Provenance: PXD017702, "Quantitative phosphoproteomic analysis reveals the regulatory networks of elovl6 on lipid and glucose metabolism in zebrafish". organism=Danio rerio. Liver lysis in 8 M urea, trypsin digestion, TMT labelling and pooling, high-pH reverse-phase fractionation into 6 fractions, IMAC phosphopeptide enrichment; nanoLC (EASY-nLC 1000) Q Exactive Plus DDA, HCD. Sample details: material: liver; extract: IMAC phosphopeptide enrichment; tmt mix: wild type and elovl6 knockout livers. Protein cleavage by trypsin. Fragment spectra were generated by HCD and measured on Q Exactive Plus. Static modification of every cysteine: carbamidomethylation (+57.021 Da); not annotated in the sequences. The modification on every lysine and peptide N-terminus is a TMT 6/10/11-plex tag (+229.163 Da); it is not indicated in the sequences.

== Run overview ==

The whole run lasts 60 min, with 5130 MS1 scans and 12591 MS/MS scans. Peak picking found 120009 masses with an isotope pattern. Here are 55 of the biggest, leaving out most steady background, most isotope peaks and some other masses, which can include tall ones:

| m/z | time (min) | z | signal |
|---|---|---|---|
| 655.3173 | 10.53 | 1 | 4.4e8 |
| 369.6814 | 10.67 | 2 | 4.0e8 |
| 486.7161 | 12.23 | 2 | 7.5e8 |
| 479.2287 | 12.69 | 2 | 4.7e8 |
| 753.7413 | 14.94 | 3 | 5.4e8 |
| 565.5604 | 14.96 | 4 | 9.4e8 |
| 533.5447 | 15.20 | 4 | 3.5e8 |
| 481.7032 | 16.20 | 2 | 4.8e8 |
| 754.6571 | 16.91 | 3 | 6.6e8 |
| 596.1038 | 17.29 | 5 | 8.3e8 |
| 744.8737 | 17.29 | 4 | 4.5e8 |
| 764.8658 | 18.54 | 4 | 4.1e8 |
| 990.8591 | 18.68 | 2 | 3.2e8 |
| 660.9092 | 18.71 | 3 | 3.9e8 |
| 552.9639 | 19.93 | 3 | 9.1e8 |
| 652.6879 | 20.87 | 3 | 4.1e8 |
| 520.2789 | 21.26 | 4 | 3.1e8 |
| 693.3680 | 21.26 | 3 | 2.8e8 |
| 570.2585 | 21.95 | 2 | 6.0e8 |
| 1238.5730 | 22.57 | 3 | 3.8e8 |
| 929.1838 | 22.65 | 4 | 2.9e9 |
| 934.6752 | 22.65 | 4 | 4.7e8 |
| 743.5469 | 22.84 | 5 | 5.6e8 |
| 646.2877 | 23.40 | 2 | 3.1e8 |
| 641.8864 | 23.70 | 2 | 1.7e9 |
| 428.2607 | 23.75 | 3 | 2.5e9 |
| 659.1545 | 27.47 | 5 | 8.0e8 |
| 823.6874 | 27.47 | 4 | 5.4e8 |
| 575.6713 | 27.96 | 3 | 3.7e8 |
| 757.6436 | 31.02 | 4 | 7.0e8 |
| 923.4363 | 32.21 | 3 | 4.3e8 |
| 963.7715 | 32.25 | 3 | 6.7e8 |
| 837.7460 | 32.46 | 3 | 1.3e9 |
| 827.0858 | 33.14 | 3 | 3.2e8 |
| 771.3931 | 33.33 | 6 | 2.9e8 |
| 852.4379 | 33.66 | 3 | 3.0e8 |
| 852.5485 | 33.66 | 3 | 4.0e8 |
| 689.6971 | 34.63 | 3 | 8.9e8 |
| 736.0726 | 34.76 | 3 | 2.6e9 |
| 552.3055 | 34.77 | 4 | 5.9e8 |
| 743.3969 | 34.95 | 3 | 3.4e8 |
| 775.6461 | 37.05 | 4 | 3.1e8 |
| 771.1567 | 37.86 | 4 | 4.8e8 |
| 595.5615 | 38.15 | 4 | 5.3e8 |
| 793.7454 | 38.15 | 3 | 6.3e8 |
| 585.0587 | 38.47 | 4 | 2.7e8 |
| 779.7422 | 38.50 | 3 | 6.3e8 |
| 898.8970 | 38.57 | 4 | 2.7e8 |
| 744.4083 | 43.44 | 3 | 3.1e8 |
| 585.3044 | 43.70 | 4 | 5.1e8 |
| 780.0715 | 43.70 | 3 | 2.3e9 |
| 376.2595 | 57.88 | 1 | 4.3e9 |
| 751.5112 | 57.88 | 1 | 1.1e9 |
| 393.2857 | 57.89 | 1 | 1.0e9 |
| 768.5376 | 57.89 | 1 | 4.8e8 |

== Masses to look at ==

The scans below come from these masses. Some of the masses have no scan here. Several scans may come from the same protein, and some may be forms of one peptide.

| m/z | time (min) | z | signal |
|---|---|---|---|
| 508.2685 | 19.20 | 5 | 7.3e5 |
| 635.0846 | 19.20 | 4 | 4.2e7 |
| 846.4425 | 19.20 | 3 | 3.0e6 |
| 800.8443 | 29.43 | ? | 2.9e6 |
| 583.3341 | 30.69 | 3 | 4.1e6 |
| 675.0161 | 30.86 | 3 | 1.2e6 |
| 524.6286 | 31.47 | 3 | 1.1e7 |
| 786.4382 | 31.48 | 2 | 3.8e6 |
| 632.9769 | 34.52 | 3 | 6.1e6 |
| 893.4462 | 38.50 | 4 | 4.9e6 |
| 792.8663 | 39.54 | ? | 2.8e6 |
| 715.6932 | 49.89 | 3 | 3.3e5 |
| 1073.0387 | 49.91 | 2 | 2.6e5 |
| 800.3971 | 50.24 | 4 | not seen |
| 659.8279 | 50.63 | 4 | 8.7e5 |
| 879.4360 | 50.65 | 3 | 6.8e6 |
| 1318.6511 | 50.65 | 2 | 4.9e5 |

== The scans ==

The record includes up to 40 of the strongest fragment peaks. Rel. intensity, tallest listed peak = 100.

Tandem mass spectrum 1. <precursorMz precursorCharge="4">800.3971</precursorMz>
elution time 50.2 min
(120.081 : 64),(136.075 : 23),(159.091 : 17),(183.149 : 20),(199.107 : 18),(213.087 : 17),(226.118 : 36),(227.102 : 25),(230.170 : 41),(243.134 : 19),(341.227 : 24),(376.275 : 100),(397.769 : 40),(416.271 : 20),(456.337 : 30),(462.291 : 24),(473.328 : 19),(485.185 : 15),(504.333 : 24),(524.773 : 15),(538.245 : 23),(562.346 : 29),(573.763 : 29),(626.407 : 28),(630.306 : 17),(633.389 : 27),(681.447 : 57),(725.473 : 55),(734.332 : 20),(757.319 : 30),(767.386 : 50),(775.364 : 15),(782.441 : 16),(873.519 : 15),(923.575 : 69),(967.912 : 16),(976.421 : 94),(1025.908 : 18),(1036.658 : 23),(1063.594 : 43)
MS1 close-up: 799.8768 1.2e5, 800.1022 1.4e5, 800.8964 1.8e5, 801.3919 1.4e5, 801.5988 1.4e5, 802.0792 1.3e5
Plausible peptides:
  LLPQLEIIPEEEPFT[Phospho]PHEDDRSER (55%)
  LLPQLEIIPEEEPFTPHEDDRS[Phospho]ER (30%)
Protein: Solute carrier family 45 member 4 (slc45a4b, A0AC58HJX7)
Annotation, taking the likeliest candidate:
(120.081 : 64) "Imm-F",(136.075 : 23) "?",(159.091 : 17) "?",(183.149 : 20) "?",(199.107 : 18) "?",(213.087 : 17) "?",(226.118 : 36) "?",(227.102 : 25) "?",(230.170 : 41) "whole tag",(243.134 : 19) "?",(341.227 : 24) "?",(376.275 : 100) "?",(397.769 : 40) "?",(416.271 : 20) "?",(456.337 : 30) "b2",(462.291 : 24) "?",(473.328 : 19) "?",(485.185 : 15) "PEEE internal",(504.333 : 24) "?",(524.773 : 15) "?",(538.245 : 23) "?",(562.346 : 29) "?",(573.763 : 29) "?",(626.407 : 28) "?",(630.306 : 17) "?",(633.389 : 27) "?",(681.447 : 57) "b4",(725.473 : 55) "?",(734.332 : 20) "y12-H3PO4²⁺",(757.319 : 30) "?",(767.386 : 50) "?",(775.364 : 15) "?",(782.441 : 16) "?",(873.519 : 15) "?",(923.575 : 69) "b6",(967.912 : 16) "?",(976.421 : 94) "y16-H3PO4²⁺",(1025.908 : 18) "?",(1036.658 : 23) "b7",(1063.594 : 43) "?"

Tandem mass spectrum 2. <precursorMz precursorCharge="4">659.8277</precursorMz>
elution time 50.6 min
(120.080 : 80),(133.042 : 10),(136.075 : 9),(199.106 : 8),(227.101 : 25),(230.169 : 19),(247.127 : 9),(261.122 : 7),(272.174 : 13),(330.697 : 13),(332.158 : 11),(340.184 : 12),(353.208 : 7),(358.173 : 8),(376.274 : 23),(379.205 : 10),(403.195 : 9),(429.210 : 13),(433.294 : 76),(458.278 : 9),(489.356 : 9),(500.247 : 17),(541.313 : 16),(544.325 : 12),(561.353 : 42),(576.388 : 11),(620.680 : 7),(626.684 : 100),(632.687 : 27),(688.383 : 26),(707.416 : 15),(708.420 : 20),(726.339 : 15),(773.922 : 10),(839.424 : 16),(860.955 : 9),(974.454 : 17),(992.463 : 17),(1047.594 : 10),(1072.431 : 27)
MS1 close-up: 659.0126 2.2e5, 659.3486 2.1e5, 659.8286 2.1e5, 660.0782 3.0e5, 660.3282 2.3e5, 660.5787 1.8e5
Plausible peptides:
  LDT[Phospho]FCGSPPYAAPELFQGK (90%)
  LDTFCGS[Phospho]PPYAAPELFQGK (5%)
Protein: MAP/microtubule affinity-regulating kinase 3 (mark2b, A0A8M3BAY8)
Annotation, taking the likeliest candidate:
(120.080 : 80) "Imm-F",(133.042 : 10) "Imm-C(cam)",(136.075 : 9) "Imm-Y",(199.106 : 8) "PE-CO internal",(227.101 : 25) "PE internal",(230.169 : 19) "whole tag",(247.127 : 9) "?",(261.122 : 7) "PY internal",(272.174 : 13) "?",(330.697 : 13) "?",(332.158 : 11) "PYA internal",(340.184 : 12) "PEL internal",(353.208 : 7) "?",(358.173 : 8) "PPY internal",(376.274 : 23) "y1",(379.205 : 10) "?",(403.195 : 9) "PYAA internal",(429.210 : 13) "PPYA internal",(433.294 : 76) "y2",(458.278 : 9) "b2",(489.356 : 9) "?",(500.247 : 17) "PPYAA internal",(541.313 : 16) "b3-H3PO4",(544.325 : 12) "y3-NH3",(561.353 : 42) "y3",(576.388 : 11) "?",(620.680 : 7) "?",(626.684 : 100) "?",(632.687 : 27) "?",(688.383 : 26) "b4-H3PO4",(707.416 : 15) "?",(708.420 : 20) "y4",(726.339 : 15) "?",(773.922 : 10) "y12²⁺",(839.424 : 16) "?",(860.955 : 9) "?",(974.454 : 17) "?",(992.463 : 17) "b7-H3PO4",(1047.594 : 10) "y7",(1072.431 : 27) "b7-H2O"

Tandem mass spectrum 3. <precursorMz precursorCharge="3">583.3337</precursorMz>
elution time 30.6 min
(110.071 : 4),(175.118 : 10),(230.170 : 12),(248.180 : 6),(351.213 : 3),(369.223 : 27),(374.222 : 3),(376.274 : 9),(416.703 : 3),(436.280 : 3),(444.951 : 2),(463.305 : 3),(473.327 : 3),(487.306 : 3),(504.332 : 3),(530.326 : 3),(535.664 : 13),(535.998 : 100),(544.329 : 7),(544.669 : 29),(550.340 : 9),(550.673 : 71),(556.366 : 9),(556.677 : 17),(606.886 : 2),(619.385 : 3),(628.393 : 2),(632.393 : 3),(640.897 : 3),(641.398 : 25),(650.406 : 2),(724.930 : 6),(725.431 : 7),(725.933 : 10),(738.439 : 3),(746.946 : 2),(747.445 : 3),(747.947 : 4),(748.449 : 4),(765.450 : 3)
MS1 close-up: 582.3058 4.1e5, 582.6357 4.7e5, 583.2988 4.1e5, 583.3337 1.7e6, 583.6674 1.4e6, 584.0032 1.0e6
Plausible peptides:
  GSIGPLKTS[Phospho]PPR (98%)
Protein: Epsin-3 isoform X1 (epn3a, A0AC58J3P7)
Annotation:
(110.071 : 4) "?",(175.118 : 10) "y1",(230.170 : 12) "whole tag",(248.180 : 6) "?",(351.213 : 3) "y3-H2O",(369.223 : 27) "y3",(374.222 : 3) "b2",(376.274 : 9) "?",(416.703 : 3) "?",(436.280 : 3) "?",(444.951 : 2) "?",(463.305 : 3) "?",(473.327 : 3) "?",(487.306 : 3) "b3",(504.332 : 3) "?",(530.326 : 3) "?",(535.664 : 13) "?",(535.998 : 100) "?",(544.329 : 7) "b4",(544.669 : 29) "?",(550.340 : 9) "?",(550.673 : 71) "precursor-H3PO4³⁺",(556.366 : 9) "b7²⁺",(556.677 : 17) "?",(606.886 : 2) "b8²⁺",(619.385 : 3) "?",(628.393 : 2) "?",(632.393 : 3) "?",(640.897 : 3) "?",(641.398 : 25) "b9-H3PO4²⁺",(650.406 : 2) "?",(724.930 : 6) "?",(725.431 : 7) "?",(725.933 : 10) "?",(738.439 : 3) "?",(746.946 : 2) "?",(747.445 : 3) "?",(747.947 : 4) "?",(748.449 : 4) "?",(765.450 : 3) "?"

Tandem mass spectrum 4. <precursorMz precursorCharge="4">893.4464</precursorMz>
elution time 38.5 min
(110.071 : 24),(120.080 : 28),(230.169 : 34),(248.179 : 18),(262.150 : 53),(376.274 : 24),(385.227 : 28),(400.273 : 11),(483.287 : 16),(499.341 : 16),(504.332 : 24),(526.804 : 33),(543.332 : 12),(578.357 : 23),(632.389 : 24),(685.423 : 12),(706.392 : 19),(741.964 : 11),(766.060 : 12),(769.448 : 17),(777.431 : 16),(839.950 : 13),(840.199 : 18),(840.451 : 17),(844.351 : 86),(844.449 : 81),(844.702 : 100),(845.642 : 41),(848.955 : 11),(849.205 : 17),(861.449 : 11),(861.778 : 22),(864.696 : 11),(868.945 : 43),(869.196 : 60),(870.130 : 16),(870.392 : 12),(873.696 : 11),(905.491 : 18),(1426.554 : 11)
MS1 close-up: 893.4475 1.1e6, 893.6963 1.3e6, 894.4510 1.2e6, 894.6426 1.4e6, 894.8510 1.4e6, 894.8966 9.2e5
Plausible peptides:
  AVVPSKDITLT[Phospho]S[Phospho]DEEAEDSPVHQQK (45%)
  AVVPSKDITLTS[Phospho]DEEAEDS[Phospho]PVHQQK (35%)
  AVVPSKDITLT[Phospho]SDEEAEDS[Phospho]PVHQQK (15%)
Protein: Rab-like protein 6 isoform X1 (rabl6a, A0AC58JND4)
Annotation, taking the likeliest candidate:
(110.071 : 24) "Imm-H",(120.080 : 28) "?",(230.169 : 34) "whole tag",(248.179 : 18) "?",(262.150 : 53) "?",(376.274 : 24) "y1",(385.227 : 28) "y4²⁺",(400.273 : 11) "b2",(483.287 : 16) "y6²⁺",(499.341 : 16) "b3",(504.332 : 24) "y2",(526.804 : 33) "y7²⁺",(543.332 : 12) "?",(578.357 : 23) "b7²⁺",(632.389 : 24) "y3",(685.423 : 12) "b9²⁺",(706.392 : 19) "?",(741.964 : 11) "b10²⁺",(766.060 : 12) "?",(769.448 : 17) "y4",(777.431 : 16) "?",(839.950 : 13) "?",(840.199 : 18) "?",(840.451 : 17) "?",(844.351 : 86) "?",(844.449 : 81) "?",(844.702 : 100) "?",(845.642 : 41) "?",(848.955 : 11) "?",(849.205 : 17) "?",(861.449 : 11) "?",(861.778 : 22) "?",(864.696 : 11) "?",(868.945 : 43) "precursor-H3PO4⁴⁺",(869.196 : 60) "precursor-H3PO4⁴⁺ isotope",(870.130 : 16) "?",(870.392 : 12) "?",(873.696 : 11) "?",(905.491 : 18) "?",(1426.554 : 11) "?"

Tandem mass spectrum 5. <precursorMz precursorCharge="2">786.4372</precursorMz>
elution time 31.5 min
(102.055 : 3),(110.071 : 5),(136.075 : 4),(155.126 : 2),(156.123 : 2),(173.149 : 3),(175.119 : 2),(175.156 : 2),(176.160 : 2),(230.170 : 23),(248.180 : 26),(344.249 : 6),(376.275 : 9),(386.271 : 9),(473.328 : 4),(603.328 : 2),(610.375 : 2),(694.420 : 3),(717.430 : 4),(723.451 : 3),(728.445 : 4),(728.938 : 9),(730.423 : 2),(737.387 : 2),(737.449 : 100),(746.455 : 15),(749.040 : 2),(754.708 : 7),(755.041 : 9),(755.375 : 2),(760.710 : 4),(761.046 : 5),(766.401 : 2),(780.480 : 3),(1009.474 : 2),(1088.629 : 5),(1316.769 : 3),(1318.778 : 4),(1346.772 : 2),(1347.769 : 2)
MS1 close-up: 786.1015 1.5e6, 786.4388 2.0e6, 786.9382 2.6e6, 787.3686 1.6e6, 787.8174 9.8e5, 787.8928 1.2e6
Plausible peptides:
  RPAAS[Phospho]GIFSK (99%)
Protein: MAP/microtubule affinity-regulating kinase 3 (mark2b, A0A8M3BAY8)
Annotation:
(102.055 : 3) "?",(110.071 : 5) "?",(136.075 : 4) "?",(155.126 : 2) "?",(156.123 : 2) "?",(173.149 : 3) "?",(175.119 : 2) "?",(175.156 : 2) "?",(176.160 : 2) "?",(230.170 : 23) "whole tag",(248.180 : 26) "?",(344.249 : 6) "?",(376.275 : 9) "y1",(386.271 : 9) "b1",(473.328 : 4) "?",(603.328 : 2) "?",(610.375 : 2) "y3",(694.420 : 3) "b5-H3PO4",(717.430 : 4) "?",(723.451 : 3) "?",(728.445 : 4) "?",(728.938 : 9) "?",(730.423 : 2) "?",(737.387 : 2) "?",(737.449 : 100) "precursor-H3PO4²⁺",(746.455 : 15) "?",(749.040 : 2) "?",(754.708 : 7) "?",(755.041 : 9) "?",(755.375 : 2) "?",(760.710 : 4) "?",(761.046 : 5) "?",(766.401 : 2) "?",(780.480 : 3) "y5",(1009.474 : 2) "?",(1088.629 : 5) "y9-H3PO4",(1316.769 : 3) "?",(1318.778 : 4) "?",(1346.772 : 2) "?",(1347.769 : 2) "?"

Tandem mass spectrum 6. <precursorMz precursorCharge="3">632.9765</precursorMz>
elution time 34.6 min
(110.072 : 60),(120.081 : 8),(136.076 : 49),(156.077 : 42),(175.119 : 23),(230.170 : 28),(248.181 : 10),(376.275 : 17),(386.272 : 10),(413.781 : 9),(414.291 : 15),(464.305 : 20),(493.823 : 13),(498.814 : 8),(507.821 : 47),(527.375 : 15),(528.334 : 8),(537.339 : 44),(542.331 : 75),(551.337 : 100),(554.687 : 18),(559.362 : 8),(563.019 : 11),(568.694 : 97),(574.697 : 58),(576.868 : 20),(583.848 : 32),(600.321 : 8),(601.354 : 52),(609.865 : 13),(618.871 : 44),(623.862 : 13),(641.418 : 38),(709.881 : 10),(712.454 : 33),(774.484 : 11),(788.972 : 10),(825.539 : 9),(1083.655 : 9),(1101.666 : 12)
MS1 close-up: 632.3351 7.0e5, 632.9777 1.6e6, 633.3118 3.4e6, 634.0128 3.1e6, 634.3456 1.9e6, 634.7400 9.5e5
Plausible peptides:
  LALNALSEGHNS[Phospho]PQH (95%)
  LALNALS[Phospho]EGHNSPQH (5%)
Protein: TRIO and F-actin-binding protein b (triobpb, A0A2R9YJH0)
Annotation, taking the likeliest candidate:
(110.072 : 60) "Imm-H",(120.081 : 8) "?",(136.076 : 49) "?",(156.077 : 42) "y1",(175.119 : 23) "?",(230.170 : 28) "whole tag",(248.181 : 10) "?",(376.275 : 17) "?",(386.272 : 10) "?",(413.781 : 9) "?",(414.291 : 15) "b2",(464.305 : 20) "?",(493.823 : 13) "?",(498.814 : 8) "?",(507.821 : 47) "?",(527.375 : 15) "b3",(528.334 : 8) "?",(537.339 : 44) "?",(542.331 : 75) "?",(551.337 : 100) "?",(554.687 : 18) "?",(559.362 : 8) "?",(563.019 : 11) "?",(568.694 : 97) "?",(574.697 : 58) "?",(576.868 : 20) "?",(583.848 : 32) "?",(600.321 : 8) "precursor-H3PO4³⁺",(601.354 : 52) "?",(609.865 : 13) "?",(618.871 : 44) "?",(623.862 : 13) "?",(641.418 : 38) "b4",(709.881 : 10) "b12-H3PO4²⁺",(712.454 : 33) "b5",(774.484 : 11) "?",(788.972 : 10) "?",(825.539 : 9) "b6",(1083.655 : 9) "?",(1101.666 : 12) "?"

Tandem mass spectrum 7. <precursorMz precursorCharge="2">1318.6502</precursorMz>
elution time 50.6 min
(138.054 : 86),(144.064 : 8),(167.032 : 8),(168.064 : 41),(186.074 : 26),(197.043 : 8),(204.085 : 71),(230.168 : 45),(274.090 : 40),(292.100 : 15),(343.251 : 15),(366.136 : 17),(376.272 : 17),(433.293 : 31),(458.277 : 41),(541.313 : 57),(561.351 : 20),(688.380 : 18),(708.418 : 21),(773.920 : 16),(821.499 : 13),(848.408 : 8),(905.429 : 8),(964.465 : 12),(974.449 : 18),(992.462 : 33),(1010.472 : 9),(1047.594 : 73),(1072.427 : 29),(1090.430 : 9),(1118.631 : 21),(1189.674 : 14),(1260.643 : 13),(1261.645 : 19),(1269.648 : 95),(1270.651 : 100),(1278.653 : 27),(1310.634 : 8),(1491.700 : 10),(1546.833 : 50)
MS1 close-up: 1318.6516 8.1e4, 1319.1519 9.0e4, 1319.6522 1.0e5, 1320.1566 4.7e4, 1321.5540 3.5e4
The same neutral mass as scan 2, in a different charge state and at about the same time. The peaks in common include scan 2's b2, y1, y2, y3, y4, y7 and y12²⁺.
Plausible peptides:
  LDT[Phospho]FCGSPPYAAPELFQGK (99%)
Protein: MAP/microtubule affinity-regulating kinase 3 (mark2b, A0A8M3BAY8)
Annotation:
(138.054 : 86) "?",(144.064 : 8) "?",(167.032 : 8) "?",(168.064 : 41) "?",(186.074 : 26) "?",(197.043 : 8) "?",(204.085 : 71) "?",(230.168 : 45) "whole tag",(274.090 : 40) "?",(292.100 : 15) "?",(343.251 : 15) "b1",(366.136 : 17) "?",(376.272 : 17) "y1",(433.293 : 31) "y2",(458.277 : 41) "b2",(541.313 : 57) "b3-H3PO4",(561.351 : 20) "y3",(688.380 : 18) "b4-H3PO4",(708.418 : 21) "y4",(773.920 : 16) "y12²⁺",(821.499 : 13) "y5",(848.408 : 8) "b5-H3PO4",(905.429 : 8) "b6-H3PO4",(964.465 : 12) "?",(974.449 : 18) "?",(992.462 : 33) "b7-H3PO4",(1010.472 : 9) "?",(1047.594 : 73) "y7",(1072.427 : 29) "b7-H2O",(1090.430 : 9) "b7",(1118.631 : 21) "y8",(1189.674 : 14) "y9",(1260.643 : 13) "?",(1261.645 : 19) "?",(1269.648 : 95) "precursor-H3PO4²⁺",(1270.651 : 100) "?",(1278.653 : 27) "?",(1310.634 : 8) "?",(1491.700 : 10) "b12-H3PO4",(1546.833 : 50) "y12"

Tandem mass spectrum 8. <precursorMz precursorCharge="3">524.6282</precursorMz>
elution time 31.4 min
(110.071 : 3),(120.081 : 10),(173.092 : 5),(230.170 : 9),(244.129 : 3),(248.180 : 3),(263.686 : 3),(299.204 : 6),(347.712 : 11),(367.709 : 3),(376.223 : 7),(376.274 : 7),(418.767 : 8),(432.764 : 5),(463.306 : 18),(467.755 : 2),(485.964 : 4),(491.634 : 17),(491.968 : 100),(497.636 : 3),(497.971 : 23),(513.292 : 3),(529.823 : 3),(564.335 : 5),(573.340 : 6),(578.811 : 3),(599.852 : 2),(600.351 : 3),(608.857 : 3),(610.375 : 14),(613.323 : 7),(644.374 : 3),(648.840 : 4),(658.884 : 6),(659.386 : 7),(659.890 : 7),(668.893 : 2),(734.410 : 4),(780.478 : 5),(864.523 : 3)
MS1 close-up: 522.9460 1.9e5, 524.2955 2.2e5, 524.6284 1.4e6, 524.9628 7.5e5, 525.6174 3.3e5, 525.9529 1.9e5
The same neutral mass as scan 5, in a different charge state and at about the same time. The peaks in common include scan 5's y1, y3 and y5.
Plausible peptides:
  RPAAS[Phospho]GIFSK (99%)
Protein: MAP/microtubule affinity-regulating kinase 3 (mark2b, A0A8M3BAY8)
Annotation:
(110.071 : 3) "?",(120.081 : 10) "Imm-F",(173.092 : 5) "?",(230.170 : 9) "whole tag",(244.129 : 3) "?",(248.180 : 3) "?",(263.686 : 3) "?",(299.204 : 6) "?",(347.712 : 11) "b5-H3PO4²⁺",(367.709 : 3) "?",(376.223 : 7) "b6-H3PO4²⁺",(376.274 : 7) "y1",(418.767 : 8) "?",(432.764 : 5) "b7-H3PO4²⁺",(463.306 : 18) "y2",(467.755 : 2) "?",(485.964 : 4) "?",(491.634 : 17) "?",(491.968 : 100) "precursor-H3PO4³⁺",(497.636 : 3) "?",(497.971 : 23) "?",(513.292 : 3) "?",(529.823 : 3) "?",(564.335 : 5) "?",(573.340 : 6) "?",(578.811 : 3) "?",(599.852 : 2) "?",(600.351 : 3) "?",(608.857 : 3) "?",(610.375 : 14) "y3",(613.323 : 7) "?",(644.374 : 3) "?",(648.840 : 4) "?",(658.884 : 6) "?",(659.386 : 7) "?",(659.890 : 7) "?",(668.893 : 2) "?",(734.410 : 4) "?",(780.478 : 5) "y5",(864.523 : 3) "b7-H3PO4"

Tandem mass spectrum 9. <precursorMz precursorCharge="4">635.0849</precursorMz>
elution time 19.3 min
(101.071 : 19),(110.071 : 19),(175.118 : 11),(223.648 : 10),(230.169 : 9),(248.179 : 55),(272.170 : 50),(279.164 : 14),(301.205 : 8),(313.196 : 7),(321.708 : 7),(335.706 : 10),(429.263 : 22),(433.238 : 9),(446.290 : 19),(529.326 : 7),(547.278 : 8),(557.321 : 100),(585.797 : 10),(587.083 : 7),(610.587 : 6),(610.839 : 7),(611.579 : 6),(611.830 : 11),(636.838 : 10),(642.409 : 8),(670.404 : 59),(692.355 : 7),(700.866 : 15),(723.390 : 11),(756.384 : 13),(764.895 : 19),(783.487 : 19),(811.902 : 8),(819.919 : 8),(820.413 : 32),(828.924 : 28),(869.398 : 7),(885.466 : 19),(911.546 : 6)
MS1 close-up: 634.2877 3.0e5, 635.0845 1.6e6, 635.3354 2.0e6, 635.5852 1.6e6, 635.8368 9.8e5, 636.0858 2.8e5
Plausible peptides:
  QAQILNRQLQDIS[Phospho]VIEGM[Oxidation]R (90%)
Protein: Leucine-rich repeat and Ig domain-containing 4b (lingo4b, A3KH16)
Annotation:
(101.071 : 19) "Imm-Q",(110.071 : 19) "?",(175.118 : 11) "y1",(223.648 : 10) "?",(230.169 : 9) "whole tag",(248.179 : 55) "?",(272.170 : 50) "?",(279.164 : 14) "?",(301.205 : 8) "?",(313.196 : 7) "?",(321.708 : 7) "?",(335.706 : 10) "?",(429.263 : 22) "b2",(433.238 : 9) "?",(446.290 : 19) "?",(529.326 : 7) "a3",(547.278 : 8) "?",(557.321 : 100) "b3",(585.797 : 10) "?",(587.083 : 7) "?",(610.587 : 6) "precursor-H3PO4⁴⁺",(610.839 : 7) "precursor-H3PO4⁴⁺ isotope",(611.579 : 6) "?",(611.830 : 11) "?",(636.838 : 10) "?",(642.409 : 8) "a4",(670.404 : 59) "b4",(692.355 : 7) "?",(700.866 : 15) "?",(723.390 : 11) "?",(756.384 : 13) "?",(764.895 : 19) "?",(783.487 : 19) "b5",(811.902 : 8) "?",(819.919 : 8) "?",(820.413 : 32) "?",(828.924 : 28) "y14-H3PO4²⁺",(869.398 : 7) "y14-NH3²⁺",(885.466 : 19) "y15-H3PO4²⁺",(911.546 : 6) "?"

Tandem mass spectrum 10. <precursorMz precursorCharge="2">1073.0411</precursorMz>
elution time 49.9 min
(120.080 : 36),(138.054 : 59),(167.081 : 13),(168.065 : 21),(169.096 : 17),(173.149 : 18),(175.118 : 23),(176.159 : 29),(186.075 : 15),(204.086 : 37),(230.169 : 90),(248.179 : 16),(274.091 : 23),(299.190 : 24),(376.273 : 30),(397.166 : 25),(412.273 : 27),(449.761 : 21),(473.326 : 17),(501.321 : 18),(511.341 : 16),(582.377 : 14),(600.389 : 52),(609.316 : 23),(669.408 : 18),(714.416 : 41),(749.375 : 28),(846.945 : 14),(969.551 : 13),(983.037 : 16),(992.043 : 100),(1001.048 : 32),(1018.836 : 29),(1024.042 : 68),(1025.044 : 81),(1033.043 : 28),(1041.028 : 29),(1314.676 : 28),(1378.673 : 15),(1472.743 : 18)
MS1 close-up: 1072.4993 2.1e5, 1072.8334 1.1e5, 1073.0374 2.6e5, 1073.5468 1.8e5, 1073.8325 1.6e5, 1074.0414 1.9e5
Plausible peptides:
  S[Phospho]LVGTPYWM[Oxidation]APELISR (90%)
Protein: non-specific serine/threonine protein kinase (pak4, F1QZR2)
Annotation:
(120.080 : 36) "?",(138.054 : 59) "?",(167.081 : 13) "?",(168.065 : 21) "?",(169.096 : 17) "?",(173.149 : 18) "?",(175.118 : 23) "y1",(176.159 : 29) "?",(186.075 : 15) "?",(204.086 : 37) "?",(230.169 : 90) "whole tag",(248.179 : 16) "?",(274.091 : 23) "?",(299.190 : 24) "?",(376.273 : 30) "?",(397.166 : 25) "b1",(412.273 : 27) "b2-H3PO4",(449.761 : 21) "?",(473.326 : 17) "?",(501.321 : 18) "?",(511.341 : 16) "b3-H3PO4",(582.377 : 14) "?",(600.389 : 52) "?",(609.316 : 23) "b3",(669.408 : 18) "b5-H3PO4",(714.416 : 41) "y6",(749.375 : 28) "b5-H2O",(846.945 : 14) "?",(969.551 : 13) "?",(983.037 : 16) "?",(992.043 : 100) "?",(1001.048 : 32) "?",(1018.836 : 29) "?",(1024.042 : 68) "precursor-H3PO4²⁺",(1025.044 : 81) "?",(1033.043 : 28) "?",(1041.028 : 29) "precursor-CH4SO²⁺",(1314.676 : 28) "y11-CH4SO",(1378.673 : 15) "y11",(1472.743 : 18) "y13-CH4SO"

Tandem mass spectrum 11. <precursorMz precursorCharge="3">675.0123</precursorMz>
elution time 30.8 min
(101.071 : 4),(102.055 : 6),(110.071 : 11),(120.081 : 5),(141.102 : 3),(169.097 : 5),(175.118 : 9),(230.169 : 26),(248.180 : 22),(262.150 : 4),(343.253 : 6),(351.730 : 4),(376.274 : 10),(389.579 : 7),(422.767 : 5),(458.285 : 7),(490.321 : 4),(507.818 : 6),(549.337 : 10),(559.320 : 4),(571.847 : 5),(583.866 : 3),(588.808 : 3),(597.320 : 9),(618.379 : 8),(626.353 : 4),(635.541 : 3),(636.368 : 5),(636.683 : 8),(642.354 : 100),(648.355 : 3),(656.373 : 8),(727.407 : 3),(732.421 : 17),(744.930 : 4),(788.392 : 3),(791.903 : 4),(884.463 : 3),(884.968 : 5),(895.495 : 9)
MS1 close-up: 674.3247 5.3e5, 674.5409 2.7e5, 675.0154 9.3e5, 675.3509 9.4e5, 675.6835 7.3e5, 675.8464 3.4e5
Plausible peptides:
  LFQNPPSAAPS[Phospho]RVSSR (40%)
  LFQNPPSAAPSRVS[Phospho]SR (30%)
  LFQNPPS[Phospho]AAPSRVSSR (20%)
Protein: Transmembrane anterior posterior transformation protein 1 homolog (tapt1, A2BIE7)
Annotation, taking the likeliest candidate:
(101.071 : 4) "Imm-Q",(102.055 : 6) "?",(110.071 : 11) "?",(120.081 : 5) "Imm-F",(141.102 : 3) "AP-CO internal",(169.097 : 5) "AP internal",(175.118 : 9) "y1",(230.169 : 26) "whole tag",(248.180 : 22) "?",(262.150 : 4) "y2",(343.253 : 6) "b1",(351.730 : 4) "?",(376.274 : 10) "?",(389.579 : 7) "?",(422.767 : 5) "?",(458.285 : 7) "?",(490.321 : 4) "b2",(507.818 : 6) "?",(549.337 : 10) "?",(559.320 : 4) "?",(571.847 : 5) "?",(583.866 : 3) "?",(588.808 : 3) "?",(597.320 : 9) "y12-H3PO4²⁺",(618.379 : 8) "b3",(626.353 : 4) "?",(635.541 : 3) "?",(636.368 : 5) "?",(636.683 : 8) "?",(642.354 : 100) "precursor-H3PO4³⁺",(648.355 : 3) "?",(656.373 : 8) "?",(727.407 : 3) "?",(732.421 : 17) "b4",(744.930 : 4) "?",(788.392 : 3) "b12²⁺",(791.903 : 4) "y15-H3PO4²⁺",(884.463 : 3) "?",(884.968 : 5) "?",(895.495 : 9) "?"

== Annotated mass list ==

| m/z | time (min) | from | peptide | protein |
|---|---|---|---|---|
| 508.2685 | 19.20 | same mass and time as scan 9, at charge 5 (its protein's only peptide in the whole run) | QAQILNRQLQDIS[Phospho]VIEGM[Oxidation]R | lingo4b (rests on one peptide) |
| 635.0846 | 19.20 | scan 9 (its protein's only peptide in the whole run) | QAQILNRQLQDIS[Phospho]VIEGM[Oxidation]R | lingo4b (rests on one peptide) |
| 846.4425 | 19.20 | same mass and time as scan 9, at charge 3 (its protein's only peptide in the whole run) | QAQILNRQLQDIS[Phospho]VIEGM[Oxidation]R | lingo4b (rests on one peptide) |
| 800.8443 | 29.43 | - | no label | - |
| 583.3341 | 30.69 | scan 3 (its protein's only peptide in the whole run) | GSIGPLKTS[Phospho]PPR | epn3a (rests on one peptide) |
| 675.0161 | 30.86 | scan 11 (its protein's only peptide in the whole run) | LFQNPPSAAPS[Phospho]RVSSR (site uncertain) | tapt1 (rests on one peptide) |
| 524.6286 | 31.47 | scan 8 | RPAAS[Phospho]GIFSK | mark2b |
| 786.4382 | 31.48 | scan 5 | RPAAS[Phospho]GIFSK | mark2b |
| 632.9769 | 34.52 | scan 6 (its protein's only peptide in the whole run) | LALNALSEGHNS[Phospho]PQH (site uncertain) | triobpb (rests on one peptide) |
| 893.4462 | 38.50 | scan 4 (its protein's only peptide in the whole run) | AVVPSKDITLT[Phospho]S[Phospho]DEEAEDSPVHQQK (site uncertain) | rabl6a (rests on one peptide) |
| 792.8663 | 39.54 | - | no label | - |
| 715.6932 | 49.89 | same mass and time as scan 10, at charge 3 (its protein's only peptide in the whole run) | S[Phospho]LVGTPYWM[Oxidation]APELISR | pak4 (rests on one peptide) |
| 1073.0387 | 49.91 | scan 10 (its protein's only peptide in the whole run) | S[Phospho]LVGTPYWM[Oxidation]APELISR | pak4 (rests on one peptide) |
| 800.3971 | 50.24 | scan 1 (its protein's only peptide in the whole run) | LLPQLEIIPEEEPFT[Phospho]PHEDDRSER (site uncertain) | slc45a4b (rests on one peptide) |
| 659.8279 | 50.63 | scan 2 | LDT[Phospho]FCGSPPYAAPELFQGK (site uncertain) | mark2b |
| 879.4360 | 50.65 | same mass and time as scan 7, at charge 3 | LDT[Phospho]FCGSPPYAAPELFQGK | mark2b |
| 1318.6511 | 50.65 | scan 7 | LDT[Phospho]FCGSPPYAAPELFQGK | mark2b |

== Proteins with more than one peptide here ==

- Scans 2, 5, 7 and 8: 2 peptides of MAP/microtubule affinity-regulating kinase 3 (mark2b, A0A8M3BAY8). These scans cover residues 202-220 and 607-616 of its 790 residues.